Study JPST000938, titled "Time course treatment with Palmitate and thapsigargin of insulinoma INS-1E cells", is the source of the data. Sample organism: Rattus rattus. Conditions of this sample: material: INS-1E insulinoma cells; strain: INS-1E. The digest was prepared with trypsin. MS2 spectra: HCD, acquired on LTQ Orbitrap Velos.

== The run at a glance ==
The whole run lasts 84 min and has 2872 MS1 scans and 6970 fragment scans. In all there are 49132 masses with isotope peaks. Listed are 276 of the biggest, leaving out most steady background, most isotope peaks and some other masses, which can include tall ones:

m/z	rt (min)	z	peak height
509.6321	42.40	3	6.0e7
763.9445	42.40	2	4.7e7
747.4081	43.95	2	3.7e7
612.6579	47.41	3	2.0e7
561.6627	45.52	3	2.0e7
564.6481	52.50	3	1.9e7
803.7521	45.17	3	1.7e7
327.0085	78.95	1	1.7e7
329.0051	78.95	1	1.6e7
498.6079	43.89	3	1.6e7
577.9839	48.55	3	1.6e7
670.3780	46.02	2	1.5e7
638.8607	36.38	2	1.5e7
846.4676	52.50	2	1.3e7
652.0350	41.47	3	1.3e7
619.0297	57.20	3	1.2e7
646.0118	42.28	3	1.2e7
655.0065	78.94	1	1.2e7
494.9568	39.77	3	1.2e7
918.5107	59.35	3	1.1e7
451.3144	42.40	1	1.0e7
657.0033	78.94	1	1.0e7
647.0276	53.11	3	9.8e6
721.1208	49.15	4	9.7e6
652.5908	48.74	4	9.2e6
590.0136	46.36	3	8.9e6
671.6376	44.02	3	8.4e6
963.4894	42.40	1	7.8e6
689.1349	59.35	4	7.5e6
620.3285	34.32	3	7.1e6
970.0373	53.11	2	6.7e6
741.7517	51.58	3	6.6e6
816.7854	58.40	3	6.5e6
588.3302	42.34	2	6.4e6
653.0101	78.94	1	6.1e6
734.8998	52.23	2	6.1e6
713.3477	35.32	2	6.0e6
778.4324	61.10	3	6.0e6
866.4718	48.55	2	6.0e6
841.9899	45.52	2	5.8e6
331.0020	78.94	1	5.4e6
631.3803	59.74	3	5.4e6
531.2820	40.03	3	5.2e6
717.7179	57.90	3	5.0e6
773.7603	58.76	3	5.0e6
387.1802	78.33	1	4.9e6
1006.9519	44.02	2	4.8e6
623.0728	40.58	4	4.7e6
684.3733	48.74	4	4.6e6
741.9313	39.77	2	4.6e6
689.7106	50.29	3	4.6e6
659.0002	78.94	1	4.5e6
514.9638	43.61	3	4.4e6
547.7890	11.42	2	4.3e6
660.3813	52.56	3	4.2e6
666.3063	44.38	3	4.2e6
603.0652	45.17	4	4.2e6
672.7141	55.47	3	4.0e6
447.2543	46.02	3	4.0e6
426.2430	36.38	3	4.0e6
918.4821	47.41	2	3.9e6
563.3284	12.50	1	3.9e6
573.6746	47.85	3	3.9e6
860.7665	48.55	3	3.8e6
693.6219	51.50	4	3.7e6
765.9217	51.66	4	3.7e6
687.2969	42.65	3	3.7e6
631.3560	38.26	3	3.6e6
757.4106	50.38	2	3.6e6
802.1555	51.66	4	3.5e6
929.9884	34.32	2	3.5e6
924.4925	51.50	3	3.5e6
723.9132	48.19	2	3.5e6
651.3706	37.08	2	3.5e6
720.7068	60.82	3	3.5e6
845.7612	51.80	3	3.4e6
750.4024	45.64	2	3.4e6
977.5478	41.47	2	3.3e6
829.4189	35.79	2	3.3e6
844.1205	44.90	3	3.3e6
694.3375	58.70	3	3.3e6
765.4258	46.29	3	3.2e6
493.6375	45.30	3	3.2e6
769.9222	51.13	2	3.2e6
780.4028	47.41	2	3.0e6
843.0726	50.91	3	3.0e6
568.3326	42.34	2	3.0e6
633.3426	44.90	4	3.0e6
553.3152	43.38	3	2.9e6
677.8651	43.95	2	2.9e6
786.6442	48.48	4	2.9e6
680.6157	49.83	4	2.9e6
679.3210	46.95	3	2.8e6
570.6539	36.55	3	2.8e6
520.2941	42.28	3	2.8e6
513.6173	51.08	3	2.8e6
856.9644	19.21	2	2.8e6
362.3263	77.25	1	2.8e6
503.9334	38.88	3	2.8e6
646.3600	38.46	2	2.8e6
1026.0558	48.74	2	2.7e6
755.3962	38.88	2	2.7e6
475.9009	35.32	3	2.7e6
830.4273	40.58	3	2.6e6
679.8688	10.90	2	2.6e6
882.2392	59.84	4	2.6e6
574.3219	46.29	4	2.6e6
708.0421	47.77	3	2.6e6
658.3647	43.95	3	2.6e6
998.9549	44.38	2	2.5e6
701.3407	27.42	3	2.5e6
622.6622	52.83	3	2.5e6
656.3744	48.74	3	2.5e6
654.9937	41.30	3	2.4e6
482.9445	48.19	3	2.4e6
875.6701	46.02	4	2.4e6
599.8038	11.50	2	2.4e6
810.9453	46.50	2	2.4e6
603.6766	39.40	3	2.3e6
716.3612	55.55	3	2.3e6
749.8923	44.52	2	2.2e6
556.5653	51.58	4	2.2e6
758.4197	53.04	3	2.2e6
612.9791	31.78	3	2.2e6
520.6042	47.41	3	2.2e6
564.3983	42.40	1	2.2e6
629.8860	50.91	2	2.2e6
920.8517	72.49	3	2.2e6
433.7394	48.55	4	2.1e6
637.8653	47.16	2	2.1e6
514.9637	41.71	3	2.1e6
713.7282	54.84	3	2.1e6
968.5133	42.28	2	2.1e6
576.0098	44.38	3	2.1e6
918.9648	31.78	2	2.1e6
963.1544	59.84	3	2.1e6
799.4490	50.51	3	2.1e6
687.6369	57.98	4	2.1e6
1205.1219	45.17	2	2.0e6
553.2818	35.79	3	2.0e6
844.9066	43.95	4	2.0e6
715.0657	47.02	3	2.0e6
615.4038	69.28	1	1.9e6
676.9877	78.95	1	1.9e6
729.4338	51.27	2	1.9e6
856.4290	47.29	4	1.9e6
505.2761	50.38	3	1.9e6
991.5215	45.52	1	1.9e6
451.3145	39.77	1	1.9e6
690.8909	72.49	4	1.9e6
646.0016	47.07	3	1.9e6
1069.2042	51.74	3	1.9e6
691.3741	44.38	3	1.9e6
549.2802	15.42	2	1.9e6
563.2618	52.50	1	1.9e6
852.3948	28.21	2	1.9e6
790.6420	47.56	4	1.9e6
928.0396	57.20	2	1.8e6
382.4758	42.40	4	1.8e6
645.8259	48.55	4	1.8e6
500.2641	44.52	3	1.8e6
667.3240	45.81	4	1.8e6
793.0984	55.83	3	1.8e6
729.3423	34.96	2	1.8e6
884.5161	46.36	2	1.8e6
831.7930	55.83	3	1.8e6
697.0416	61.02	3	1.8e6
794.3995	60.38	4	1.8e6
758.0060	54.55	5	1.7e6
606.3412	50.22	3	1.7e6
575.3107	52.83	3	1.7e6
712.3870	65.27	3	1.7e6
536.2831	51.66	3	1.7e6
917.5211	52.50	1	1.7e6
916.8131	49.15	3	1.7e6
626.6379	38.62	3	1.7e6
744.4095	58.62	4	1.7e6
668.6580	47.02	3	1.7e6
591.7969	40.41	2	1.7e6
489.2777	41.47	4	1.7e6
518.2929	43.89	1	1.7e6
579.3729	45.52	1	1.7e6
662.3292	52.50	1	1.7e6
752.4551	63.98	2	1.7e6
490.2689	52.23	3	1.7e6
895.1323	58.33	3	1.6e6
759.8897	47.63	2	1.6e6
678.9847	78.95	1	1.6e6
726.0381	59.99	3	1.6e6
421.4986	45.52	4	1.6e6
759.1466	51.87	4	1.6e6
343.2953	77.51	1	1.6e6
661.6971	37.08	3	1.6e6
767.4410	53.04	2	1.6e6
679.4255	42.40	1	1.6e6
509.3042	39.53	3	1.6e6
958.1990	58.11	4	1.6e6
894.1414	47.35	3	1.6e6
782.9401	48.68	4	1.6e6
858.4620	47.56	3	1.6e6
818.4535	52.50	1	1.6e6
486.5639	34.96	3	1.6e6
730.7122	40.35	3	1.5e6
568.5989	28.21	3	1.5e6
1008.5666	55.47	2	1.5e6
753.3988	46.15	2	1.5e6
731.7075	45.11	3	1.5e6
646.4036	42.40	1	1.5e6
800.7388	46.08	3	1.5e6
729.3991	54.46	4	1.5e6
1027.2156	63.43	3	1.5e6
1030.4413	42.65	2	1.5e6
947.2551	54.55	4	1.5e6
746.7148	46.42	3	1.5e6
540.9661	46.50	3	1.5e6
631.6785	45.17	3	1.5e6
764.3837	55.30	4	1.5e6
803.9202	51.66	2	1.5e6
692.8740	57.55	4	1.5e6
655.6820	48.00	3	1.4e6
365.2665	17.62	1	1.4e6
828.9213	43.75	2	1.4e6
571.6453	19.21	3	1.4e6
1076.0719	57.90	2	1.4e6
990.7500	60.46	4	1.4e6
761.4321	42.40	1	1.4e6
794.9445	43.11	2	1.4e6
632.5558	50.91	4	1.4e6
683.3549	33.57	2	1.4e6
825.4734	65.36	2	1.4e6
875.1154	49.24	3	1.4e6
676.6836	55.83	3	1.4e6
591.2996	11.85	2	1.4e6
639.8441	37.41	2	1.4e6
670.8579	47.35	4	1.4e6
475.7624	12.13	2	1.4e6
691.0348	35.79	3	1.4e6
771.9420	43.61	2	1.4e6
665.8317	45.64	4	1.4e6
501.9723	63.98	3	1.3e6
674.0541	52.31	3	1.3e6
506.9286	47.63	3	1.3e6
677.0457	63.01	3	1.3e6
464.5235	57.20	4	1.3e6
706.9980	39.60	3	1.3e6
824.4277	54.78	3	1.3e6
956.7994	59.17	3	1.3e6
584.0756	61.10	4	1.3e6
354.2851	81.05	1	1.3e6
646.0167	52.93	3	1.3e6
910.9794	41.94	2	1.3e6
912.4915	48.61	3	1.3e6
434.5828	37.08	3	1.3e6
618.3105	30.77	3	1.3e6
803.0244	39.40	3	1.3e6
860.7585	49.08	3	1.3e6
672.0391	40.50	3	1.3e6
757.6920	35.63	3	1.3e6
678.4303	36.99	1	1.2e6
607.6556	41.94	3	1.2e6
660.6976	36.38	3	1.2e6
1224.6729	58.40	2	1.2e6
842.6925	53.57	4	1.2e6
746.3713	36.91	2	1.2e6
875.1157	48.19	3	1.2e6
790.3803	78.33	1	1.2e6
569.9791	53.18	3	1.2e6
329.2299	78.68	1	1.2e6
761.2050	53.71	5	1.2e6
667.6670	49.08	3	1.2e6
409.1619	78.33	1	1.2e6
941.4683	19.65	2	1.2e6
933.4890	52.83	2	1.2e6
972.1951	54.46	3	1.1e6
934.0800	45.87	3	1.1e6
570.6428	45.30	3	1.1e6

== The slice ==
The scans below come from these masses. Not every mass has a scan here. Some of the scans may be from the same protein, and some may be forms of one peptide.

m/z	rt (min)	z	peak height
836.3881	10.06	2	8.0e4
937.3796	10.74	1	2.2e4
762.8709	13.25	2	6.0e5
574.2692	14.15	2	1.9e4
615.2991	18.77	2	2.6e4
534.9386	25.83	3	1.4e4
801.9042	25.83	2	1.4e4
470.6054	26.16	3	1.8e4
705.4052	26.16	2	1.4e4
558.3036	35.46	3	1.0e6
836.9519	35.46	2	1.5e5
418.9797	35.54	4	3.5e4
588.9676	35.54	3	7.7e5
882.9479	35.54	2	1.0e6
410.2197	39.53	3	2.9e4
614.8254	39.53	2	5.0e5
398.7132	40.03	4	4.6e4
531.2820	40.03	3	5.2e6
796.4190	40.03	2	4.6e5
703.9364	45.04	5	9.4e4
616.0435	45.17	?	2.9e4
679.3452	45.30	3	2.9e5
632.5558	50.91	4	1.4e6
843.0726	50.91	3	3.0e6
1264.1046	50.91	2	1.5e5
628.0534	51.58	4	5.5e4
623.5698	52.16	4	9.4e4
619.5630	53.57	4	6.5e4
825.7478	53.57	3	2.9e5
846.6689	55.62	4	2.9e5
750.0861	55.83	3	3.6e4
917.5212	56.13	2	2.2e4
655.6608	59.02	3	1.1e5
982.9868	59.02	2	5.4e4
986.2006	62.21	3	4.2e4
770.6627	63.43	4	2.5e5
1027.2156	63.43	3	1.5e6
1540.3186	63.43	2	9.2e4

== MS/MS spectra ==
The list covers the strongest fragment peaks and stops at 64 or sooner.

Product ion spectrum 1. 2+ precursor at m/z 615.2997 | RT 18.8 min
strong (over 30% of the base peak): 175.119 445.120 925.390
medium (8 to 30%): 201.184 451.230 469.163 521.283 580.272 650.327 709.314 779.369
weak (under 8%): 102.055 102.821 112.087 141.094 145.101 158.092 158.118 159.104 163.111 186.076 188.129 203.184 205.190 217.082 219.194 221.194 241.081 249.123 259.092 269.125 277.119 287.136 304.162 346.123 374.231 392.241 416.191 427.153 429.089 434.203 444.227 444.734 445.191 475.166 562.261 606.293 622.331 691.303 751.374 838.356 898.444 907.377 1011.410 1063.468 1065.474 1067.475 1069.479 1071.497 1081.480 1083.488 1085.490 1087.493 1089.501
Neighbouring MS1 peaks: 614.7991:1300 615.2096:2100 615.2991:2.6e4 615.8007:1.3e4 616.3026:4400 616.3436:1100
Best hit: [iTRAQ8plex]-SEEEFER
Confidence: 99%
Other candidates: none close
Source protein: Nuclear factor related to kappa-B-binding protein (Nfrkb, D4A421, Rattus norvegicus)
Ions assigned:
m/z 175.119: y1
m/z 304.162: y2
m/z 451.230: y3
m/z 580.272: y4
m/z 709.314: y5
m/z 838.356: y6
m/z 392.241: b1
m/z 521.283: b2
m/z 650.327: b3
m/z 779.369: b4
m/z 158.092: y1-NH3
m/z 287.136: y2-NH3
m/z 434.203: y3-NH3
m/z 562.261: y4-H2O
m/z 691.303: y5-H2O
m/z 622.331: a3
m/z 751.374: a4
m/z 606.293: precursor-H2O²⁺
m/z 102.055: Imm-E
m/z 112.087: Imm-R-NH3

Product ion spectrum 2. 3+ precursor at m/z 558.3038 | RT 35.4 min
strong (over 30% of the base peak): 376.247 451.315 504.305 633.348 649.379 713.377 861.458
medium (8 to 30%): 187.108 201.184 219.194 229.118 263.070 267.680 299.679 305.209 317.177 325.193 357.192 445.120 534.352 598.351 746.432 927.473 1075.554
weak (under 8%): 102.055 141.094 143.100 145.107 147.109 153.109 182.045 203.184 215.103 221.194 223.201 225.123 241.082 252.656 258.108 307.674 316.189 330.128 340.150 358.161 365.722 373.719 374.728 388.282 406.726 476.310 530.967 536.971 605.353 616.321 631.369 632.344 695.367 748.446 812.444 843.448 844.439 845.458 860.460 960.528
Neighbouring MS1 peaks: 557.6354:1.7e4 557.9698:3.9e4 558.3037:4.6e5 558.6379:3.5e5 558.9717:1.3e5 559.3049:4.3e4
Best hit: [iTRAQ8plex]-AQELDVDM[Oxidation]K[iTRAQ8plex]
Confidence: 99%
Other candidates: none close
Source protein: NADH dehydrogenase [ubiquinone] iron-sulfur protein 8, mitochondrial (Ndufs8, A0A8I6AL00, Rattus norvegicus)
Ions assigned:
m/z 451.315: y1
m/z 598.351: y2
m/z 299.679: y2²⁺
m/z 713.377: y3
m/z 357.192: y3²⁺
m/z 812.444: y4
m/z 406.726: y4²⁺
m/z 927.473: y5
m/z 376.247: b1
m/z 504.305: b2
m/z 633.348: b3
m/z 746.432: b4
m/z 861.458: b5
m/z 960.528: b6
m/z 1075.554: b7
m/z 534.352: y2-CH4SO
m/z 267.680: y2-CH4SO²⁺
m/z 649.379: y3-CH4SO
m/z 695.367: y3-H2O
m/z 325.193: y3-CH4SO²⁺
m/z 748.446: y4-CH4SO
m/z 374.728: y4-CH4SO²⁺
m/z 616.321: b3-NH3
m/z 843.448: b5-H2O
m/z 844.439: b5-NH3
m/z 476.310: a2
m/z 605.353: a3
m/z 536.971: precursor-CH4SO³⁺
m/z 187.108: int(DV-CO)
m/z 215.103: int(DV)
m/z 229.118: int(LD)
m/z 258.108: int(QE)
m/z 263.070: int(DM[Oxidation])
m/z 330.128: int(DVD)
m/z 340.150: int(ELD-H2O)
m/z 358.161: int(ELD)
m/z 102.055: Imm-E
m/z 305.209: cleaved tag

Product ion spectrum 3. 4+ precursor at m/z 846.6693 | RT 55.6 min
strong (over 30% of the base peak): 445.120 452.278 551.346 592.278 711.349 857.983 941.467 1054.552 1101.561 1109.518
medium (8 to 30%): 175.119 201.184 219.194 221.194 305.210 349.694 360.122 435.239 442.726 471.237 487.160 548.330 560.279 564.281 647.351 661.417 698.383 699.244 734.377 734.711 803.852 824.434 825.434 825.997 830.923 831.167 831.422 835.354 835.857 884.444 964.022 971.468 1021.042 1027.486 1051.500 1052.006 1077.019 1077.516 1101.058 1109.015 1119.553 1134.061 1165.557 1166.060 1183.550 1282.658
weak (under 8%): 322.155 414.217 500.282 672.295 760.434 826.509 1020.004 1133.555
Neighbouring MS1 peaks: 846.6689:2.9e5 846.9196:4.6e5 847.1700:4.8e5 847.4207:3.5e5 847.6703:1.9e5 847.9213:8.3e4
Best hit: [iTRAQ8plex]-FVM[Oxidation]EGGLLDK[iTRAQ8plex]PDNC[Carbamidomethyl]PDMLFELM[Dioxidation]R
Confidence: 60%
Other candidates: [iTRAQ8plex]-FVM[Oxidation]EGGLLDK[iTRAQ8plex]PDNC[Carbamidomethyl]PDM[Dioxidation]LFELMR (30%)
Too few site-determining ions to place the modification firmly.
Source protein: Insulin-like growth factor 1 receptor (Igf1r, P24062, Rattus norvegicus)
Ions assigned, taking the likeliest candidate:
m/z 175.119: y1
m/z 971.468: y7
m/z 1183.550: y9
m/z 592.278: y9²⁺
m/z 672.295: y10²⁺
m/z 835.354: y13²⁺
m/z 1051.500: y14²⁺
m/z 1109.015: y15²⁺
m/z 1165.557: y16²⁺
m/z 452.278: b1
m/z 551.346: b2
m/z 698.383: b3
m/z 884.444: b5
m/z 941.467: b6
m/z 1054.552: b7
m/z 1282.658: b9
m/z 857.983: b10²⁺
m/z 964.022: b12²⁺
m/z 1021.042: b13²⁺
m/z 1101.058: b14²⁺
m/z 487.160: int(PDNC[Carbamidomethyl])
m/z 548.330: int(DK[iTRAQ8plex])
m/z 661.417: int(LDK[iTRAQ8plex])
m/z 699.244: int(PDNC[Carbamidomethyl]PD)
m/z 305.210: cleaved tag
m/z 835.857: y13²⁺+i
m/z 1052.006: y14²⁺+i
m/z 1101.561: b14²⁺+i
m/z 1109.518: y15²⁺+i
m/z 1166.060: y16²⁺+i

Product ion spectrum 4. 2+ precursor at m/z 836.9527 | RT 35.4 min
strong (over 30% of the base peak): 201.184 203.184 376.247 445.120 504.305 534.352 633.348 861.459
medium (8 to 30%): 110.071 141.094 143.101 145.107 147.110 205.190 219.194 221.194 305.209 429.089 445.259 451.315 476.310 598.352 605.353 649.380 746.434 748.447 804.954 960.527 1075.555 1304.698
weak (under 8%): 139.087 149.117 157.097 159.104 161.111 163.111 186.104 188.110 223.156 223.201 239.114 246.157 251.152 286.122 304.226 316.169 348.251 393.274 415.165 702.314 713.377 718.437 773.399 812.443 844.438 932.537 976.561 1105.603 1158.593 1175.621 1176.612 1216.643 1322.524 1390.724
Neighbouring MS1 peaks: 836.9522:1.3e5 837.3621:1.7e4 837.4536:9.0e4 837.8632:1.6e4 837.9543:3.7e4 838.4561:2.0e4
Same neutral mass as scan 2, in a different charge state and at about the same time. Shared peaks include scan 2's b4, b5, b6, b7, y1, y2, y3 and y4.
Best hit: [iTRAQ8plex]-AQELDVDM[Oxidation]K[iTRAQ8plex]
Confidence: 99%
Other candidates: none close
Source protein: NADH dehydrogenase [ubiquinone] iron-sulfur protein 8, mitochondrial (Ndufs8, A0A8I6AL00, Rattus norvegicus)
Ions assigned:
m/z 451.315: y1
m/z 598.352: y2
m/z 713.377: y3
m/z 812.443: y4
m/z 376.247: b1
m/z 504.305: b2
m/z 633.348: b3
m/z 746.434: b4
m/z 861.459: b5
m/z 960.527: b6
m/z 1075.555: b7
m/z 534.352: y2-CH4SO
m/z 649.380: y3-CH4SO
m/z 748.447: y4-CH4SO
m/z 976.561: y6-CH4SO
m/z 1105.603: y7-CH4SO
m/z 844.438: b5-NH3
m/z 1158.593: b8-CH4SO
m/z 348.251: a1
m/z 476.310: a2
m/z 605.353: a3
m/z 718.437: a4
m/z 932.537: a6
m/z 804.954: precursor-CH4SO²⁺
m/z 305.209: cleaved tag

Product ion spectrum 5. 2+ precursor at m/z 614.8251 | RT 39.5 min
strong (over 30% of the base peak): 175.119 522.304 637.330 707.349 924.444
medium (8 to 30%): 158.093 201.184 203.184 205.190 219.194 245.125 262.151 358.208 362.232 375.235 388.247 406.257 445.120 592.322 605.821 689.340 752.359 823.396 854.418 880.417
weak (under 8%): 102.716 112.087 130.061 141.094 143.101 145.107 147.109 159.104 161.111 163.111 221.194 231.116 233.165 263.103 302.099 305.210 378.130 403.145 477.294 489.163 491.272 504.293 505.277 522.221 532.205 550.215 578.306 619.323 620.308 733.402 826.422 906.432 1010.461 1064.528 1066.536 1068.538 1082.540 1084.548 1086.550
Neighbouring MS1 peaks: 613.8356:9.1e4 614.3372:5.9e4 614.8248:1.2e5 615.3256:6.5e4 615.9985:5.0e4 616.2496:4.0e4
Best hit: [iTRAQ8plex]-TADDFLSR
Confidence: 99%
Other candidates: none close
Source protein: Cyclin-H (Ccnh, Q9R1A0, Rattus norvegicus)
Ions assigned:
m/z 175.119: y1
m/z 262.151: y2
m/z 375.235: y3
m/z 522.304: y4
m/z 637.330: y5
m/z 752.359: y6
m/z 823.396: y7
m/z 406.257: b1
m/z 477.294: b2
m/z 592.322: b3
m/z 707.349: b4
m/z 854.418: b5
m/z 158.093: y1-NH3
m/z 245.125: y2-NH3
m/z 358.208: y3-NH3
m/z 504.293: y4-H2O
m/z 505.277: y4-NH3
m/z 619.323: y5-H2O
m/z 620.308: y5-NH3
m/z 689.340: b4-H2O
m/z 826.422: a5
m/z 605.821: precursor-H2O²⁺
m/z 263.103: int(DF)
m/z 302.099: int(ADD)
m/z 378.130: int(DDF)
m/z 112.087: Imm-R-NH3
m/z 305.210: cleaved tag

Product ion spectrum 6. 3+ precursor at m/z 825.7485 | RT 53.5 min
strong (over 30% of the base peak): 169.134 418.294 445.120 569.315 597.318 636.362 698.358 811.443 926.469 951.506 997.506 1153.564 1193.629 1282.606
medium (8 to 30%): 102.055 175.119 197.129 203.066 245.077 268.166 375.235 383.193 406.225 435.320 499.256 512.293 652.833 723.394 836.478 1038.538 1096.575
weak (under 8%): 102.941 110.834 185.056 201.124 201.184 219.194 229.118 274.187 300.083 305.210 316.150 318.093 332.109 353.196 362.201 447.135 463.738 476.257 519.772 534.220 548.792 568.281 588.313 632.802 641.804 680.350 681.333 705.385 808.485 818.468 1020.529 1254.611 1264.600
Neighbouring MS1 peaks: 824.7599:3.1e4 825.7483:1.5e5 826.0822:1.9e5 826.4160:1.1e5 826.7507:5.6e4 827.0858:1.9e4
Best hit: [iTRAQ8plex]-LW[Dioxidation]SLDSDEPVADIEGHTVR
Confidence: 90%
Other candidates: none close
Source protein: U4/U6 small nuclear ribonucleoprotein Prp4 (Prpf4, D4A7J8, Rattus norvegicus)
Ions assigned:
m/z 175.119: y1
m/z 274.187: y2
m/z 375.235: y3
m/z 512.293: y4
m/z 569.315: y5
m/z 698.358: y6
m/z 811.443: y7
m/z 406.225: y7²⁺
m/z 926.469: y8
m/z 463.738: y8²⁺
m/z 997.506: y9
m/z 499.256: y9²⁺
m/z 1096.575: y10
m/z 548.792: y10²⁺
m/z 1193.629: y11
m/z 597.318: y11²⁺
m/z 418.294: b1
m/z 636.362: b2
m/z 723.394: b3
m/z 836.478: b4
m/z 951.506: b5
m/z 1038.538: b6
m/z 1153.564: b7
m/z 1282.606: b8
m/z 680.350: y6-H2O
m/z 681.333: y6-NH3
m/z 588.313: y11-H2O²⁺
m/z 652.833: y12-H2O²⁺
m/z 705.385: b3-H2O
m/z 818.468: b4-H2O
m/z 1020.529: b6-H2O
m/z 1264.600: b8-H2O
m/z 808.485: a4
m/z 1254.611: a8
m/z 169.134: int(PV-CO)
m/z 185.056: int(DS-H2O)
m/z 197.129: int(PV)
m/z 201.124: int(SL)
m/z 203.066: int(DS)
m/z 229.118: int(LD)
m/z 245.077: int(DE)
m/z 268.166: int(PVA)
m/z 300.083: int(DSD-H2O)
m/z 316.150: int(SLD)
m/z 318.093: int(DSD)
m/z 332.109: int(SDE)
m/z 383.193: int(PVAD)
m/z 447.135: int(DSDE)
m/z 534.220: int(W[Dioxidation]SLD)
m/z 102.055: Imm-E
m/z 305.210: cleaved tag

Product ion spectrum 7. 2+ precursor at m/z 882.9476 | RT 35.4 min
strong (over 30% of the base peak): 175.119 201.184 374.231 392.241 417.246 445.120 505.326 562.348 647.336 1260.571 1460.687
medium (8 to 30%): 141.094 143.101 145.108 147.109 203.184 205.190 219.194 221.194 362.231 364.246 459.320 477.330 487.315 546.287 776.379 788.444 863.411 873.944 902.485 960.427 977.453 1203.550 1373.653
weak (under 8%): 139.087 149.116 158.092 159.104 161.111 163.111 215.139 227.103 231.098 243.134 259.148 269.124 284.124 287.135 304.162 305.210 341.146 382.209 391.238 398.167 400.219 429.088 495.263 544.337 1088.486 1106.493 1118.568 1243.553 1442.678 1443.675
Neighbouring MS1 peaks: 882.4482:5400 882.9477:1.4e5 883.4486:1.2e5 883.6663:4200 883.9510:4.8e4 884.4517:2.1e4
Best hit: [iTRAQ8plex]-SLGPENSETELER
Confidence: 99%
Other candidates: none close
Source protein: Shootin-1 (Shtn1, A0MZ67, Rattus norvegicus)
Ions assigned:
m/z 175.119: y1
m/z 304.162: y2
m/z 417.246: y3
m/z 546.287: y4
m/z 647.336: y5
m/z 776.379: y6
m/z 863.411: y7
m/z 977.453: y8
m/z 1106.493: y9
m/z 1203.550: y10
m/z 1260.571: y11
m/z 1373.653: y12
m/z 392.241: b1
m/z 505.326: b2
m/z 562.348: b3
m/z 788.444: b5
m/z 902.485: b6
m/z 1118.568: b8
m/z 158.092: y1-NH3
m/z 287.135: y2-NH3
m/z 400.219: y3-NH3
m/z 960.427: y8-NH3
m/z 1088.486: y9-H2O
m/z 1243.553: y11-NH3
m/z 487.315: b2-H2O
m/z 544.337: b3-H2O
m/z 364.246: a1
m/z 477.330: a2
m/z 873.944: precursor-H2O²⁺
m/z 215.139: int(EL-CO)
m/z 227.103: int(PE)
m/z 231.098: int(ET)
m/z 243.134: int(EL)
m/z 284.124: int(GPE)
m/z 341.146: int(PEN)
m/z 398.167: int(GPEN)
m/z 305.210: cleaved tag

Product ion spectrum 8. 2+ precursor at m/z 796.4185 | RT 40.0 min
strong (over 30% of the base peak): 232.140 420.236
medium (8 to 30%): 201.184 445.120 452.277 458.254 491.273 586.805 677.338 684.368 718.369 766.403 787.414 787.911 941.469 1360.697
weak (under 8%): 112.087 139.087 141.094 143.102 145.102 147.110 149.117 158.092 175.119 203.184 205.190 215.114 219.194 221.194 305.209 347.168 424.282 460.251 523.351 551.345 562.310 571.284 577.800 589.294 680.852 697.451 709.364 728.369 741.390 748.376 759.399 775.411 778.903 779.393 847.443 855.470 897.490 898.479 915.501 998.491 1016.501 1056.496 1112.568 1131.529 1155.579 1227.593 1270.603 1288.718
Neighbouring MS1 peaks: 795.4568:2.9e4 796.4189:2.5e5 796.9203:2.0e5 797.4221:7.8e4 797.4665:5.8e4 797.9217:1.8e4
Best hit: [iTRAQ8plex]-DAADAVRELDGR
Confidence: 99%
Other candidates: none close
Source protein: Serine/arginine-rich splicing factor 3 (Srsf3, Q0ZFS8, Rattus norvegicus)
Ions assigned:
m/z 175.119: y1
m/z 232.140: y2
m/z 347.168: y3
m/z 460.251: y4
m/z 589.294: y5
m/z 915.501: y8
m/z 458.254: y8²⁺
m/z 586.805: y11²⁺
m/z 420.236: b1
m/z 491.273: b2
m/z 562.310: b3
m/z 677.338: b4
m/z 748.376: b5
m/z 847.443: b6
m/z 1360.697: b10
m/z 680.852: b10²⁺
m/z 709.364: b11²⁺
m/z 158.092: y1-NH3
m/z 215.114: y2-NH3
m/z 571.284: y5-H2O
m/z 728.369: y6-NH3
m/z 897.490: y8-H2O
m/z 898.479: y8-NH3
m/z 1155.579: y11-NH3
m/z 577.800: y11-H2O²⁺
m/z 787.414: precursor-H2O²⁺
m/z 787.911: precursor-NH3²⁺
m/z 112.087: Imm-R-NH3
m/z 305.209: cleaved tag

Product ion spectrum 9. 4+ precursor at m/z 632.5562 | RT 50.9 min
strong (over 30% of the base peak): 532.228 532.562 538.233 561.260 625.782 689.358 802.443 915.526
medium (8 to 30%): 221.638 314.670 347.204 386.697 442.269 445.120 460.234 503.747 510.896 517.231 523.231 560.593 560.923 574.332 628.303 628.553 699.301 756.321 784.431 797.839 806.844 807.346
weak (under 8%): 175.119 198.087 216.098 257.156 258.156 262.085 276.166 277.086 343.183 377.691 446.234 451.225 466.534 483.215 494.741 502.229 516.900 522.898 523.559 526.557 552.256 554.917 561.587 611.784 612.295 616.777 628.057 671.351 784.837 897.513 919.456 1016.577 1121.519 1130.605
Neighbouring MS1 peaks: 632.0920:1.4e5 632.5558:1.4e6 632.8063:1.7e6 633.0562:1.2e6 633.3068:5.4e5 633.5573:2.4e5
Best hit: [iTRAQ8plex]-HADGSFSDEM[Oxidation]NTILDNLATR
Confidence: 99%
Other candidates: none close
Source protein: Pro-glucagon (Gcg, P06883, Rattus norvegicus)
Ions assigned:
m/z 175.119: y1
m/z 276.166: y2
m/z 347.204: y3
m/z 574.332: y5
m/z 689.358: y6
m/z 802.443: y7
m/z 915.526: y8
m/z 1016.577: y9
m/z 1130.605: y10
m/z 442.269: b1
m/z 221.638: b1²⁺
m/z 257.156: b2²⁺
m/z 314.670: b3²⁺
m/z 343.183: b4²⁺
m/z 386.697: b5²⁺
m/z 919.456: b6
m/z 460.234: b6²⁺
m/z 503.747: b7²⁺
m/z 1121.519: b8
m/z 561.260: b8²⁺
m/z 625.782: b9²⁺
m/z 699.301: b10²⁺
m/z 756.321: b11²⁺
m/z 806.844: b12²⁺
m/z 258.156: y2-H2O
m/z 671.351: y6-H2O
m/z 784.431: y7-H2O
m/z 897.513: y8-H2O
m/z 377.691: b5-H2O²⁺
m/z 451.225: b6-H2O²⁺
m/z 494.741: b7-H2O²⁺
m/z 552.256: b8-H2O²⁺
m/z 616.777: b9-H2O²⁺
m/z 797.839: b12-H2O²⁺
m/z 628.057: precursor-H2O⁴⁺
m/z 628.303: precursor-NH3⁴⁺
m/z 198.087: int(NT-H2O)
m/z 216.098: int(NT)
m/z 262.085: int(M[Oxidation]N)
m/z 277.086: int(EM[Oxidation])
m/z 628.553: precursor-NH3⁴⁺+i
m/z 807.346: b12²⁺+i

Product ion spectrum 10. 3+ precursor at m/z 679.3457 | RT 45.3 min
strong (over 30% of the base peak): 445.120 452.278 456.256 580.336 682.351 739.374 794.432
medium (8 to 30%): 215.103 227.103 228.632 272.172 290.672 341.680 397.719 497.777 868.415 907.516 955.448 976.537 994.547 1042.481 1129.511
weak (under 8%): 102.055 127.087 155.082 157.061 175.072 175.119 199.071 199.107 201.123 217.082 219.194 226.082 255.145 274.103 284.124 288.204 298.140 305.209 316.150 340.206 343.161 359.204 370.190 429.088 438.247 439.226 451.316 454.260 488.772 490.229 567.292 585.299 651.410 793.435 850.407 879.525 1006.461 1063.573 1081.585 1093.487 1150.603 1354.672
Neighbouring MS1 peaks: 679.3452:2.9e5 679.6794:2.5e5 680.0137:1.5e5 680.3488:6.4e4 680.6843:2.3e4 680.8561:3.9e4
Best hit: [iTRAQ8plex]-FQVDISSSEGPEPSPR
Confidence: 99%
Other candidates: none close
Source protein: Serine/threonine-protein kinase BRSK1 (Brsk1, B2DD29, Rattus norvegicus)
Ions assigned:
m/z 175.119: y1
m/z 272.172: y2
m/z 359.204: y3
m/z 456.256: y4
m/z 228.632: y4²⁺
m/z 585.299: y5
m/z 682.351: y6
m/z 341.680: y6²⁺
m/z 739.374: y7
m/z 370.190: y7²⁺
m/z 868.415: y8
m/z 955.448: y9
m/z 1042.481: y10
m/z 1129.511: y11
m/z 452.278: b1
m/z 580.336: b2
m/z 794.432: b4
m/z 907.516: b5
m/z 994.547: b6
m/z 1081.585: b7
m/z 1354.672: b10
m/z 255.145: y2-NH3
m/z 438.247: y4-H2O
m/z 439.226: y4-NH3
m/z 567.292: y5-H2O
m/z 850.407: y8-H2O
m/z 976.537: b6-H2O
m/z 1063.573: b7-H2O
m/z 1150.603: b8-H2O
m/z 651.410: a3
m/z 879.525: a5
m/z 127.087: int(GP-CO)
m/z 155.082: int(GP)
m/z 157.061: int(SS-H2O)
m/z 175.072: int(SS)
m/z 199.071: int(SE-H2O)
m/z 199.107: int(PE-CO)
m/z 201.123: int(IS)
m/z 215.103: int(VD)
m/z 217.082: int(SE)
m/z 227.103: int(PE)
m/z 274.103: int(SEG)
m/z 284.124: int(EGP)
m/z 298.140: int(DIS-H2O)
m/z 316.150: int(DIS)
m/z 343.161: int(QVD)
m/z 102.055: Imm-E
m/z 305.209: cleaved tag

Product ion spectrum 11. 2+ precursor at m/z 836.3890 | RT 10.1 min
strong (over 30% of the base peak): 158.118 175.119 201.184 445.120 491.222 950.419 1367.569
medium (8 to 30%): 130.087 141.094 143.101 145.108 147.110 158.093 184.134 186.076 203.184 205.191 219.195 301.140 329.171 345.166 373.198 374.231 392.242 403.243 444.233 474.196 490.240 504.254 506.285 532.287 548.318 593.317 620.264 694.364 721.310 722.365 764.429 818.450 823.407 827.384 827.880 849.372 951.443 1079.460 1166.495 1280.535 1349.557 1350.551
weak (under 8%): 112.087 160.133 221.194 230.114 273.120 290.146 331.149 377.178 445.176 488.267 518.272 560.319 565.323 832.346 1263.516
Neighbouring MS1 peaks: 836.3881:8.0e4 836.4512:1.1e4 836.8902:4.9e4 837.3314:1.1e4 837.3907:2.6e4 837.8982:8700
Best hit: [iTRAQ8plex]-SNSETQTENSDR
Confidence: 99%
Other candidates: none close
Source protein: inositol-1,4-bisphosphate 1-phosphatase (Inpp1, A0ABK0LV86, Rattus norvegicus)
Ions assigned:
m/z 175.119: y1
m/z 290.146: y2
m/z 377.178: y3
m/z 491.222: y4
m/z 620.264: y5
m/z 721.310: y6
m/z 849.372: y7
m/z 950.419: y8
m/z 1079.460: y9
m/z 1166.495: y10
m/z 1280.535: y11
m/z 392.242: b1
m/z 506.285: b2
m/z 593.317: b3
m/z 722.365: b4
m/z 823.407: b5
m/z 158.093: y1-NH3
m/z 273.120: y2-NH3
m/z 474.196: y4-NH3
m/z 832.346: y7-NH3
m/z 1263.516: y11-NH3
m/z 565.323: a3
m/z 694.364: a4
m/z 827.384: precursor-H2O²⁺
m/z 827.880: precursor-NH3²⁺
m/z 230.114: int(TQ)
m/z 112.087: Imm-R-NH3

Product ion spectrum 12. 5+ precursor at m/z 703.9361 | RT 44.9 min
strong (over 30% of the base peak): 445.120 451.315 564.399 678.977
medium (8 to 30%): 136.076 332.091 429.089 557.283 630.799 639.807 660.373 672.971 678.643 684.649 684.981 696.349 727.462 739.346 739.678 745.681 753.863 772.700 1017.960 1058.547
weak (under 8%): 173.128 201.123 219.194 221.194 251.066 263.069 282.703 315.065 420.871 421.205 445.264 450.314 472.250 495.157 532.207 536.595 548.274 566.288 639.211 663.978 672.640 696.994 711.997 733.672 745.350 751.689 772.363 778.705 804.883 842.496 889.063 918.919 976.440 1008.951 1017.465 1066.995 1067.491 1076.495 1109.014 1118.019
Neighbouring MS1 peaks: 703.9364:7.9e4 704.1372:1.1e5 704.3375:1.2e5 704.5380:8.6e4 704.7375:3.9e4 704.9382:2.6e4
Best hit: no peptide assigned

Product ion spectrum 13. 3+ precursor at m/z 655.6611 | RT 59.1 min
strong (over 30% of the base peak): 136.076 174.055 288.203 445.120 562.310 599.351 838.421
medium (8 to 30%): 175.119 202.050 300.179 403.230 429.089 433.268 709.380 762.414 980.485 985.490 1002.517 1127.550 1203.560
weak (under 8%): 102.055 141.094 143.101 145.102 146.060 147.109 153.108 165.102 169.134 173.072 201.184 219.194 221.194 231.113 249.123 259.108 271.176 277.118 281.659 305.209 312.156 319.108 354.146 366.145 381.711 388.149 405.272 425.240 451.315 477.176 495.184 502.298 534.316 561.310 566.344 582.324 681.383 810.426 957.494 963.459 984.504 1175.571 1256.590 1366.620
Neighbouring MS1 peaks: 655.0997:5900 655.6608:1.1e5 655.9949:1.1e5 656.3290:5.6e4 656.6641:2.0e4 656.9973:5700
Best hit: [iTRAQ8plex]-QEFEFW[Dioxidation]YPVDLR
Confidence: 90%
Other candidates: none close
Source protein: Leucine--tRNA ligase, cytoplasmic (Lars1, Q5PPJ6, Rattus norvegicus)
Ions assigned:
m/z 175.119: y1
m/z 288.203: y2
m/z 403.230: y3
m/z 502.298: y4
m/z 599.351: y5
m/z 300.179: y5²⁺
m/z 762.414: y6
m/z 381.711: y6²⁺
m/z 980.485: y7
m/z 1127.550: y8
m/z 1256.590: y9
m/z 433.268: b1
m/z 562.310: b2
m/z 709.380: b3
m/z 838.421: b4
m/z 985.490: b5
m/z 1203.560: b6
m/z 1366.620: b7
m/z 271.176: y2-NH3
m/z 582.324: y5-NH3
m/z 963.459: y7-NH3
m/z 405.272: a1
m/z 534.316: a2
m/z 681.383: a3
m/z 810.426: a4
m/z 957.494: a5
m/z 1175.571: a6
m/z 249.123: int(EF-CO)
m/z 259.108: int(EF-H2O)
m/z 277.118: int(EF)
m/z 312.156: int(PVD)
m/z 366.145: int(FW[Dioxidation])
m/z 425.240: int(PVDL)
m/z 477.176: int(EFW[Dioxidation]-H2O)
m/z 495.184: int(EFW[Dioxidation])
m/z 102.055: Imm-E
m/z 136.076: Imm-Y
m/z 305.209: cleaved tag

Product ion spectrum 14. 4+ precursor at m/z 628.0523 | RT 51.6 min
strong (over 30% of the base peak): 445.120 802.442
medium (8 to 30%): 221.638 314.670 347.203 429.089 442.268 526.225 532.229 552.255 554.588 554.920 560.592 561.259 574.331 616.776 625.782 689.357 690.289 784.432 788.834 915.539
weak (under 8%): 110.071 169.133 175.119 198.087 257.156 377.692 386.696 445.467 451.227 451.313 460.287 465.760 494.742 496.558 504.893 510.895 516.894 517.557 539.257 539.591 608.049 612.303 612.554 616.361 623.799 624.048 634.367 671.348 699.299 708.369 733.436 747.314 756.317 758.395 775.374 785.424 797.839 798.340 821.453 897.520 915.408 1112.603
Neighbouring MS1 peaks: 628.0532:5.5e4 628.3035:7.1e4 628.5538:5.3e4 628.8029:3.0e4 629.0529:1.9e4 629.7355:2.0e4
Best hit: not identified

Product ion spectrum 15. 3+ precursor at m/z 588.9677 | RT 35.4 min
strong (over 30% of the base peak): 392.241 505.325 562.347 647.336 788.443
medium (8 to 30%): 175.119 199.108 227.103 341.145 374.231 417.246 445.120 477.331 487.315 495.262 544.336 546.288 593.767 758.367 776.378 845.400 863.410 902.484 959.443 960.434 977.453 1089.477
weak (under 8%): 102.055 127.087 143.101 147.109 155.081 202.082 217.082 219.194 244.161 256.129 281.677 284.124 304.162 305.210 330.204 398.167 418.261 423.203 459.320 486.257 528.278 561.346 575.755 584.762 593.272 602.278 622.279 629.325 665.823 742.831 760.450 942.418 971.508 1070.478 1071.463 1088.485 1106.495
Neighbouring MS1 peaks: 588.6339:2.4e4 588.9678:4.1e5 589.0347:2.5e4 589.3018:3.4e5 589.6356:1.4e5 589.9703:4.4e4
Same neutral mass as scan 7, at another charge and at about the same time. The peaks in common include scan 7's y2, y3, y4, y5, y6, y7, y8 and y9.
Best hit: [iTRAQ8plex]-SLGPENSETELER
Confidence: 99%
Other candidates: none close
Source protein: Shootin-1 (Shtn1, A0MZ67, Rattus norvegicus)
Ions assigned:
m/z 175.119: y1
m/z 304.162: y2
m/z 417.246: y3
m/z 546.288: y4
m/z 647.336: y5
m/z 776.378: y6
m/z 863.410: y7
m/z 977.453: y8
m/z 1106.495: y9
m/z 602.278: y10²⁺
m/z 392.241: b1
m/z 505.325: b2
m/z 562.347: b3
m/z 788.443: b5
m/z 902.484: b6
m/z 528.278: y4-H2O
m/z 629.325: y5-H2O
m/z 758.367: y6-H2O
m/z 845.400: y7-H2O
m/z 423.203: y7-H2O²⁺
m/z 959.443: y8-H2O
m/z 960.434: y8-NH3
m/z 1088.485: y9-H2O
m/z 1089.477: y9-NH3
m/z 593.272: y10-H2O²⁺
m/z 593.767: y10-NH3²⁺
m/z 622.279: y11-NH3²⁺
m/z 487.315: b2-H2O
m/z 544.336: b3-H2O
m/z 971.508: b7-H2O
m/z 477.331: a2
m/z 760.450: a5
m/z 127.087: int(GP-CO)
m/z 155.081: int(GP)
m/z 199.108: int(PE-CO)
m/z 202.082: int(NS)
m/z 217.082: int(SE)
m/z 227.103: int(PE)
m/z 284.124: int(GPE)
m/z 341.145: int(PEN)
m/z 398.167: int(GPEN)
m/z 102.055: Imm-E
m/z 305.210: cleaved tag

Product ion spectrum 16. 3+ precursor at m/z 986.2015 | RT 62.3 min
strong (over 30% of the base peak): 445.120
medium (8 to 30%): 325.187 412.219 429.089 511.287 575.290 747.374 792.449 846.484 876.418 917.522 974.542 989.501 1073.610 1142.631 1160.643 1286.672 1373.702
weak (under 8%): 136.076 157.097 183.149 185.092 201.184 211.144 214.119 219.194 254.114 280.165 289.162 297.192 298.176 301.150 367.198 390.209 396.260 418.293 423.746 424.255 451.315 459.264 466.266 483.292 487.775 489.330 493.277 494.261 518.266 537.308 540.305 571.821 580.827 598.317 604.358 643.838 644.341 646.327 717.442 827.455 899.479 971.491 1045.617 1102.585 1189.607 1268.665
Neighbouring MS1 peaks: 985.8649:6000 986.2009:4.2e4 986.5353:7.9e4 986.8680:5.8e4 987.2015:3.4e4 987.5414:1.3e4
Best hit: [iTRAQ8plex]-LADLEAGVSPLNVSPSILETAGQTGGR
Confidence: 99%
Other candidates: none close
Source protein: Rab11 family-interacting protein 1 (Rab11fip1, A0A0G2JYK2, Rattus norvegicus)
Ions assigned:
m/z 289.162: y3
m/z 390.209: y4
m/z 518.266: y5
m/z 575.290: y6
m/z 646.327: y7
m/z 747.374: y8
m/z 876.418: y9
m/z 989.501: y10
m/z 1102.585: y11
m/z 1189.607: y12
m/z 1286.672: y13
m/z 643.838: y13²⁺
m/z 1373.702: y14
m/z 418.293: b1
m/z 489.330: b2
m/z 604.358: b3
m/z 717.442: b4
m/z 846.484: b5
m/z 917.522: b6
m/z 974.542: b7
m/z 1073.610: b8
m/z 1160.643: b9
m/z 971.491: y10-H2O
m/z 1268.665: y13-H2O
m/z 1142.631: b9-H2O
m/z 1045.617: a8
m/z 157.097: int(GV)
m/z 183.149: int(PL-CO)
m/z 185.092: int(SP)
m/z 211.144: int(PL)
m/z 214.119: int(NV)
m/z 280.165: int(SPL-H2O)
m/z 298.176: int(SPL)
m/z 301.150: int(NVS)
m/z 325.187: int(PLN)
m/z 412.219: int(SPLN)
m/z 424.255: int(PLNV)
m/z 511.287: int(PLNVS)
m/z 540.305: int(PSILE)
m/z 644.341: y13²⁺+i

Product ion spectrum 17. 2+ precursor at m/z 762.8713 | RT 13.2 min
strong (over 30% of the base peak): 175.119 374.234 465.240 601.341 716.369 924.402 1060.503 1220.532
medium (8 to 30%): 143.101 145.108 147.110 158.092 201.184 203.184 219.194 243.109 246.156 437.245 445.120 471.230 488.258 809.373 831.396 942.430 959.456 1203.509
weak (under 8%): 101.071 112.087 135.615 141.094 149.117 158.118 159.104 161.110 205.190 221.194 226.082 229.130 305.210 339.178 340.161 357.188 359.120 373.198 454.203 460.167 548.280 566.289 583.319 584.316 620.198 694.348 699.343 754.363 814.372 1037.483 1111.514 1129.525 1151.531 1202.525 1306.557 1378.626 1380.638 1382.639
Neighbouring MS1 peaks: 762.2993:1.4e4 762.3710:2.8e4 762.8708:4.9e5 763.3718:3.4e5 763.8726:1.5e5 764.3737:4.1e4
Best hit: [iTRAQ8plex]-C[Carbamidomethyl]TQDDINQAR
Confidence: 99%
Other candidates: none close
Source protein: Epidermal growth factor receptor substrate 15-like 1 (Eps15l1, A0A8I6A726, Rattus norvegicus)
Ions assigned:
m/z 175.119: y1
m/z 246.156: y2
m/z 488.258: y4
m/z 601.341: y5
m/z 716.369: y6
m/z 831.396: y7
m/z 959.456: y8
m/z 1060.503: y9
m/z 465.240: b1
m/z 566.289: b2
m/z 694.348: b3
m/z 809.373: b4
m/z 924.402: b5
m/z 1037.483: b6
m/z 1151.531: b7
m/z 158.092: y1-NH3
m/z 229.130: y2-NH3
m/z 357.188: y3-NH3
m/z 471.230: y4-NH3
m/z 584.316: y5-NH3
m/z 699.343: y6-NH3
m/z 814.372: y7-NH3
m/z 942.430: y8-NH3
m/z 548.280: b2-H2O
m/z 437.245: a1
m/z 754.363: precursor-NH3²⁺
m/z 243.109: int(NQ)
m/z 359.120: int(QDD)
m/z 460.167: int(TQDD)
m/z 101.071: Imm-Q
m/z 112.087: Imm-R-NH3
m/z 305.210: cleaved tag

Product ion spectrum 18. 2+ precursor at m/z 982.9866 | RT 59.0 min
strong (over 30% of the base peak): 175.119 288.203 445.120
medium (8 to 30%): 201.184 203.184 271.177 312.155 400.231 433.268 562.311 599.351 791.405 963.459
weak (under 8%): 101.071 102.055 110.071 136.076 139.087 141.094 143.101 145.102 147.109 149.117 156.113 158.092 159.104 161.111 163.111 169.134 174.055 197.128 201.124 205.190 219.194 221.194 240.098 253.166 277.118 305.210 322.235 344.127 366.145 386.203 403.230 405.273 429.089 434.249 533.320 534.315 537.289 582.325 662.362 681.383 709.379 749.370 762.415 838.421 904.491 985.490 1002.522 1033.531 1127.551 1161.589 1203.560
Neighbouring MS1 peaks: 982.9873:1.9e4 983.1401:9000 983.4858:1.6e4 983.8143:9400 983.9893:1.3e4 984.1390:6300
Same neutral mass as scan 13, at another charge and at about the same time. The peaks in common include that scan's b5, b6, y1, y2, y3, y5, y6 and y8.
Best hit: [iTRAQ8plex]-QEFEFW[Dioxidation]YPVDLR
Confidence: 90%
Other candidates: none close
Source protein: Leucine--tRNA ligase, cytoplasmic (Lars1, Q5PPJ6, Rattus norvegicus)
Ions assigned:
m/z 175.119: y1
m/z 288.203: y2
m/z 403.230: y3
m/z 599.351: y5
m/z 762.415: y6
m/z 1127.551: y8
m/z 433.268: b1
m/z 562.311: b2
m/z 709.379: b3
m/z 838.421: b4
m/z 985.490: b5
m/z 1203.560: b6
m/z 158.092: y1-NH3
m/z 271.177: y2-NH3
m/z 386.203: y3-NH3
m/z 582.325: y5-NH3
m/z 963.459: y7-NH3
m/z 405.273: a1
m/z 534.315: a2
m/z 681.383: a3
m/z 169.134: int(PV-CO)
m/z 197.128: int(PV)
m/z 277.118: int(EF)
m/z 312.155: int(PVD)
m/z 366.145: int(FW[Dioxidation])
m/z 101.071: Imm-Q
m/z 102.055: Imm-E
m/z 136.076: Imm-Y
m/z 305.210: cleaved tag

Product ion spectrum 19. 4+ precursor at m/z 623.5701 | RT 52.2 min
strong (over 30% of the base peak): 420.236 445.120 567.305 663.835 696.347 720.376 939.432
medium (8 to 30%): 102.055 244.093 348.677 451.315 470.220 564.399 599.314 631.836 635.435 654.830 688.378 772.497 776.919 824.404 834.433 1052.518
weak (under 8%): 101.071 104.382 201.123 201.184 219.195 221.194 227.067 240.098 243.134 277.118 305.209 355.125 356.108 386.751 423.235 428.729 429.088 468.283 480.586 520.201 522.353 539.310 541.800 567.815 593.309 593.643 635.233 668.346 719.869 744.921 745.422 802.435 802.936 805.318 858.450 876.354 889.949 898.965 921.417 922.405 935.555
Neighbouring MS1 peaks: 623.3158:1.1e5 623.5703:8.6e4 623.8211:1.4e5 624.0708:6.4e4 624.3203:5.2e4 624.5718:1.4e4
Best hit: [iTRAQ8plex]-DFEQDILEDM[Oxidation]YHAIK[iTRAQ8plex]
Confidence: 99%
Other candidates: none close
Source protein: Golgi brefeldin A resistant guanine nucleotide exchange factor 1 (Gbf1, F1M8X9, Rattus norvegicus)
Ions assigned:
m/z 451.315: y1
m/z 564.399: y2
m/z 635.435: y3
m/z 772.497: y4
m/z 386.751: y4²⁺
m/z 935.555: y5
m/z 468.283: y5²⁺
m/z 541.800: y6²⁺
m/z 599.314: y7²⁺
m/z 663.835: y8²⁺
m/z 720.376: y9²⁺
m/z 480.586: y9³⁺
m/z 776.919: y10²⁺
m/z 834.433: y11²⁺
m/z 420.236: b1
m/z 567.305: b2
m/z 696.347: b3
m/z 824.404: b4
m/z 939.432: b5
m/z 1052.518: b6
m/z 631.836: y8-CH4SO²⁺
m/z 654.830: y8-H2O²⁺
m/z 688.378: y9-CH4SO²⁺
m/z 744.921: y10-CH4SO²⁺
m/z 802.435: y11-CH4SO²⁺
m/z 889.949: y12-NH3²⁺
m/z 921.417: b5-H2O
m/z 922.405: b5-NH3
m/z 539.310: a2
m/z 668.346: a3
m/z 243.134: int(LE)
m/z 244.093: int(QD)
m/z 277.118: int(FE)
m/z 520.201: int(FEQD)
m/z 101.071: Imm-Q
m/z 102.055: Imm-E
m/z 305.209: cleaved tag
m/z 745.422: y10-CH4SO²⁺+i
m/z 802.936: y11-CH4SO²⁺+i

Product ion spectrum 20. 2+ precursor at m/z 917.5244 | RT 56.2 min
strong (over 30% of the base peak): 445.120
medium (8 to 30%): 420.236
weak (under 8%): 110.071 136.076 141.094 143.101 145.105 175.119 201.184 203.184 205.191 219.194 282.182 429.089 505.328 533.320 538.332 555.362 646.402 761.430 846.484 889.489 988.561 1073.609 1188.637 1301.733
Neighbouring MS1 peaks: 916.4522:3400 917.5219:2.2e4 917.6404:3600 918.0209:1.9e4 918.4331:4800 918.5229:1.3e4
Best hit: [iTRAQ8plex]-DILDQVYQPLAVR
Confidence: 99%
Other candidates: none close
Source protein: Transport and golgi organization 6 homolog (Has3, A0A0G2JYH9, Rattus norvegicus)
Ions assigned:
m/z 175.119: y1
m/z 555.362: y5
m/z 846.484: y7
m/z 1073.609: y9
m/z 1188.637: y10
m/z 1301.733: y11
m/z 420.236: b1
m/z 533.320: b2
m/z 646.402: b3
m/z 761.430: b4
m/z 889.489: b5
m/z 988.561: b6
m/z 538.332: y5-NH3
m/z 505.328: a2
m/z 282.182: int(PLA)
m/z 136.076: Imm-Y

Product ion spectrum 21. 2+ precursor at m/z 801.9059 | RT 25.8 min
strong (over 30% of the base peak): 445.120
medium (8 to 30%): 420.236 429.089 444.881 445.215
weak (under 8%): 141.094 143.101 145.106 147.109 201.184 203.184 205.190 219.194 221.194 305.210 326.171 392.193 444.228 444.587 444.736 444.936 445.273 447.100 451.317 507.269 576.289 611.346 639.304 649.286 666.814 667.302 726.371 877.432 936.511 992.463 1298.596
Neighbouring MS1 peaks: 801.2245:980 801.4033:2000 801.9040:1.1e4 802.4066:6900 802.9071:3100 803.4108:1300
Best hit: [iTRAQ8plex]-DSC[Carbamidomethyl]PLDC[Carbamidomethyl]K[iTRAQ8plex]
Confidence: 99%
Other candidates: none close
Source protein: Serine/arginine-rich splicing factor 3 (Srsf3, Q0ZFS8, Rattus norvegicus)
Ions assigned:
m/z 451.317: y1
m/z 611.346: y2
m/z 726.371: y3
m/z 936.511: y5
m/z 420.236: b1
m/z 507.269: b2
m/z 667.302: b3
m/z 877.432: b5
m/z 992.463: b6
m/z 649.286: b3-H2O
m/z 639.304: a3
m/z 305.210: cleaved tag

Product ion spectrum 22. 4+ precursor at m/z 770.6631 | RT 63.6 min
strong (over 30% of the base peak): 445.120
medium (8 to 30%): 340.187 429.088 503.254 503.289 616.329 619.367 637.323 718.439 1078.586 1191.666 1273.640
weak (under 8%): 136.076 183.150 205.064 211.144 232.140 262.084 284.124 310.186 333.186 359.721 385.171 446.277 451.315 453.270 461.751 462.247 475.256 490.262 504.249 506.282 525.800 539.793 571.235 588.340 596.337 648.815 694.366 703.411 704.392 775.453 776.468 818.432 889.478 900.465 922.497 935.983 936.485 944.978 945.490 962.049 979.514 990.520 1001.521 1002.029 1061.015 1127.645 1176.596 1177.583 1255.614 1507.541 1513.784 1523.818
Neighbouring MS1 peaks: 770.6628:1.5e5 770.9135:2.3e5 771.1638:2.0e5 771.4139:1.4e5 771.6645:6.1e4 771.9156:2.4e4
Best hit: [iTRAQ8plex]-SNLVGM[Oxidation]GVIPLEYLPGETADSLGLTGR
Confidence: 99%
Other candidates: none close
Source protein: Cytoplasmic aconitate hydratase (Aco1, Q63270, Rattus norvegicus)
Ions assigned:
m/z 232.140: y2
m/z 333.186: y3
m/z 446.277: y4
m/z 503.289: y5
m/z 703.411: y7
m/z 818.432: y8
m/z 889.478: y9
m/z 990.520: y10
m/z 1176.596: y12
m/z 1273.640: y13
m/z 637.323: y13²⁺
m/z 944.978: y18²⁺
m/z 1001.521: y19²⁺
m/z 506.282: b2
m/z 619.367: b3
m/z 718.439: b4
m/z 775.453: b5
m/z 922.497: b6
m/z 979.514: b7
m/z 1078.586: b8
m/z 1191.666: b9
m/z 1255.614: y13-H2O
m/z 935.983: y18-H2O²⁺
m/z 936.485: y18-NH3²⁺
m/z 1513.784: b12-NH3
m/z 262.084: int(GM[Oxidation]G)
m/z 284.124: int(PGE)
m/z 340.187: int(PLE)
m/z 385.171: int(PGET)
m/z 453.270: int(IPLE)
m/z 503.254: int(PLEY)
m/z 571.235: int(PGETAD)
m/z 616.329: int(PLEYL)
m/z 136.076: Imm-Y
m/z 504.249: int(PLEY)+i
m/z 776.468: b5+i
m/z 1002.029: y19²⁺+i
m/z 1177.583: y12+i

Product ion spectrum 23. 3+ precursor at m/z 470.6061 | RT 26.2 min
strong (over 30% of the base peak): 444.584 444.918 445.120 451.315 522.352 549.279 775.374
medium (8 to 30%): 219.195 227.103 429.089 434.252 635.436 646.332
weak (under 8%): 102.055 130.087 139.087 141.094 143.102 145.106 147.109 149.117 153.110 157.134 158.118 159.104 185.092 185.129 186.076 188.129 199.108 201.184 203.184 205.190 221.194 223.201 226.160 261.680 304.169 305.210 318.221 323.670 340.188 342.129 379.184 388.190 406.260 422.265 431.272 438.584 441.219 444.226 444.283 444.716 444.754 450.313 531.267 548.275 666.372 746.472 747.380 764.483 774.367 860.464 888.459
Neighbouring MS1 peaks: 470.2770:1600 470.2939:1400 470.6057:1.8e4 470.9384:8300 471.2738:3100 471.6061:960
Best hit: [iTRAQ8plex]-EDPELAK[iTRAQ8plex]
Confidence: 99%
Other candidates: none close
Source protein: E3 ubiquitin-protein ligase TRIP12 (Trip12, F1LP64, Rattus norvegicus)
Ions assigned:
m/z 451.315: y1
m/z 226.160: y1²⁺
m/z 522.352: y2
m/z 261.680: y2²⁺
m/z 635.436: y3
m/z 318.221: y3²⁺
m/z 764.483: y4
m/z 431.272: y5²⁺
m/z 434.252: b1
m/z 549.279: b2
m/z 646.332: b3
m/z 775.374: b4
m/z 888.459: b5
m/z 746.472: y4-H2O
m/z 422.265: y5-H2O²⁺
m/z 531.267: b2-H2O
m/z 406.260: a1
m/z 747.380: a4
m/z 860.464: a5
m/z 157.134: int(LA-CO)
m/z 185.129: int(LA)
m/z 199.108: int(PE-CO)
m/z 227.103: int(PE)
m/z 340.188: int(PEL)
m/z 342.129: int(DPE)
m/z 102.055: Imm-E
m/z 305.210: cleaved tag

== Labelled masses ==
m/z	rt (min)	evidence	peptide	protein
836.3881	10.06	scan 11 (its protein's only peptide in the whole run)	[iTRAQ8plex]-SNSETQTENSDR	Inpp1 (rests on one peptide)
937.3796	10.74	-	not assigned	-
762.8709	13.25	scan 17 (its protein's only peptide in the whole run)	[iTRAQ8plex]-C[Carbamidomethyl]TQDDINQAR	Eps15l1 (rests on one peptide)
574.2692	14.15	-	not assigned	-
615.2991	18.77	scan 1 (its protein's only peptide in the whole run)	[iTRAQ8plex]-SEEEFER	Nfrkb (rests on one peptide)
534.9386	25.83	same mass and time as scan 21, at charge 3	[iTRAQ8plex]-DSC[Carbamidomethyl]PLDC[Carbamidomethyl]K[iTRAQ8plex]	Srsf3
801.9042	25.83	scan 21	[iTRAQ8plex]-DSC[Carbamidomethyl]PLDC[Carbamidomethyl]K[iTRAQ8plex]	Srsf3
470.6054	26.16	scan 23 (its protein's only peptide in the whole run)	[iTRAQ8plex]-EDPELAK[iTRAQ8plex]	Trip12 (rests on one peptide)
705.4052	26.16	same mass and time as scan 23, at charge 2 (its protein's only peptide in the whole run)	[iTRAQ8plex]-EDPELAK[iTRAQ8plex]	Trip12 (rests on one peptide)
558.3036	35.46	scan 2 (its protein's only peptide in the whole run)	[iTRAQ8plex]-AQELDVDM[Oxidation]K[iTRAQ8plex]	Ndufs8 (rests on one peptide)
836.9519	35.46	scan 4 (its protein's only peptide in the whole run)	[iTRAQ8plex]-AQELDVDM[Oxidation]K[iTRAQ8plex]	Ndufs8 (rests on one peptide)
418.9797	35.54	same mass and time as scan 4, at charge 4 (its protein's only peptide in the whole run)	[iTRAQ8plex]-AQELDVDM[Oxidation]K[iTRAQ8plex]	Ndufs8 (rests on one peptide)
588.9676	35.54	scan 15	[iTRAQ8plex]-SLGPENSETELER	Shtn1
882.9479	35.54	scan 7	[iTRAQ8plex]-SLGPENSETELER	Shtn1
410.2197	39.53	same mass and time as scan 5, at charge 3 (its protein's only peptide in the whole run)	[iTRAQ8plex]-TADDFLSR	Ccnh (rests on one peptide)
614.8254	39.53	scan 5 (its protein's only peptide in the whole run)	[iTRAQ8plex]-TADDFLSR	Ccnh (rests on one peptide)
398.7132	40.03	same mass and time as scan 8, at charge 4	[iTRAQ8plex]-DAADAVRELDGR	Srsf3
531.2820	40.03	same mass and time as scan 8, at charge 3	[iTRAQ8plex]-DAADAVRELDGR	Srsf3
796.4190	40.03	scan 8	[iTRAQ8plex]-DAADAVRELDGR	Srsf3
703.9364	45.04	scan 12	not assigned	-
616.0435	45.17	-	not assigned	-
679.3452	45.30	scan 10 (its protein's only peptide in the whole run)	[iTRAQ8plex]-FQVDISSSEGPEPSPR	Brsk1 (rests on one peptide)
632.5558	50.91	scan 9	[iTRAQ8plex]-HADGSFSDEM[Oxidation]NTILDNLATR	Gcg
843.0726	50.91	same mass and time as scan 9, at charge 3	[iTRAQ8plex]-HADGSFSDEM[Oxidation]NTILDNLATR	Gcg
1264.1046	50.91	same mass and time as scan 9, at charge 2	[iTRAQ8plex]-HADGSFSDEM[Oxidation]NTILDNLATR	Gcg
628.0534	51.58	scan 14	not assigned	-
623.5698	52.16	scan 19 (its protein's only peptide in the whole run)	[iTRAQ8plex]-DFEQDILEDM[Oxidation]YHAIK[iTRAQ8plex]	Gbf1 (rests on one peptide)
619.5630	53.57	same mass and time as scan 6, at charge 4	[iTRAQ8plex]-LW[Dioxidation]SLDSDEPVADIEGHTVR	Prpf4
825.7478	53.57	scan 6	[iTRAQ8plex]-LW[Dioxidation]SLDSDEPVADIEGHTVR	Prpf4
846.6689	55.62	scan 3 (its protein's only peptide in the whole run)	[iTRAQ8plex]-FVM[Oxidation]EGGLLDK[iTRAQ8plex]PDNC[Carbamidomethyl]PDMLFELM[Dioxidation]R (site uncertain)	Igf1r (rests on one peptide)
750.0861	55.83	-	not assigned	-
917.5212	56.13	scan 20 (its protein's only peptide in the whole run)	[iTRAQ8plex]-DILDQVYQPLAVR	Has3 (rests on one peptide)
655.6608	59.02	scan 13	[iTRAQ8plex]-QEFEFW[Dioxidation]YPVDLR	Lars1
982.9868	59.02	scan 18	[iTRAQ8plex]-QEFEFW[Dioxidation]YPVDLR	Lars1
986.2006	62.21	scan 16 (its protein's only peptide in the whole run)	[iTRAQ8plex]-LADLEAGVSPLNVSPSILETAGQTGGR	Rab11fip1 (rests on one peptide)
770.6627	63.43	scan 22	[iTRAQ8plex]-SNLVGM[Oxidation]GVIPLEYLPGETADSLGLTGR	Aco1
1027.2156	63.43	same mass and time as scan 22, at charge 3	[iTRAQ8plex]-SNLVGM[Oxidation]GVIPLEYLPGETADSLGLTGR	Aco1
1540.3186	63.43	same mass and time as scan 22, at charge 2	[iTRAQ8plex]-SNLVGM[Oxidation]GVIPLEYLPGETADSLGLTGR	Aco1

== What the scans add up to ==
- Scans 8 and 21: 2 peptides of Serine/arginine-rich splicing factor 3 (Srsf3, Q0ZFS8, Rattus norvegicus). These scans cover residues 4-11 and 58-69 of its 164 residues.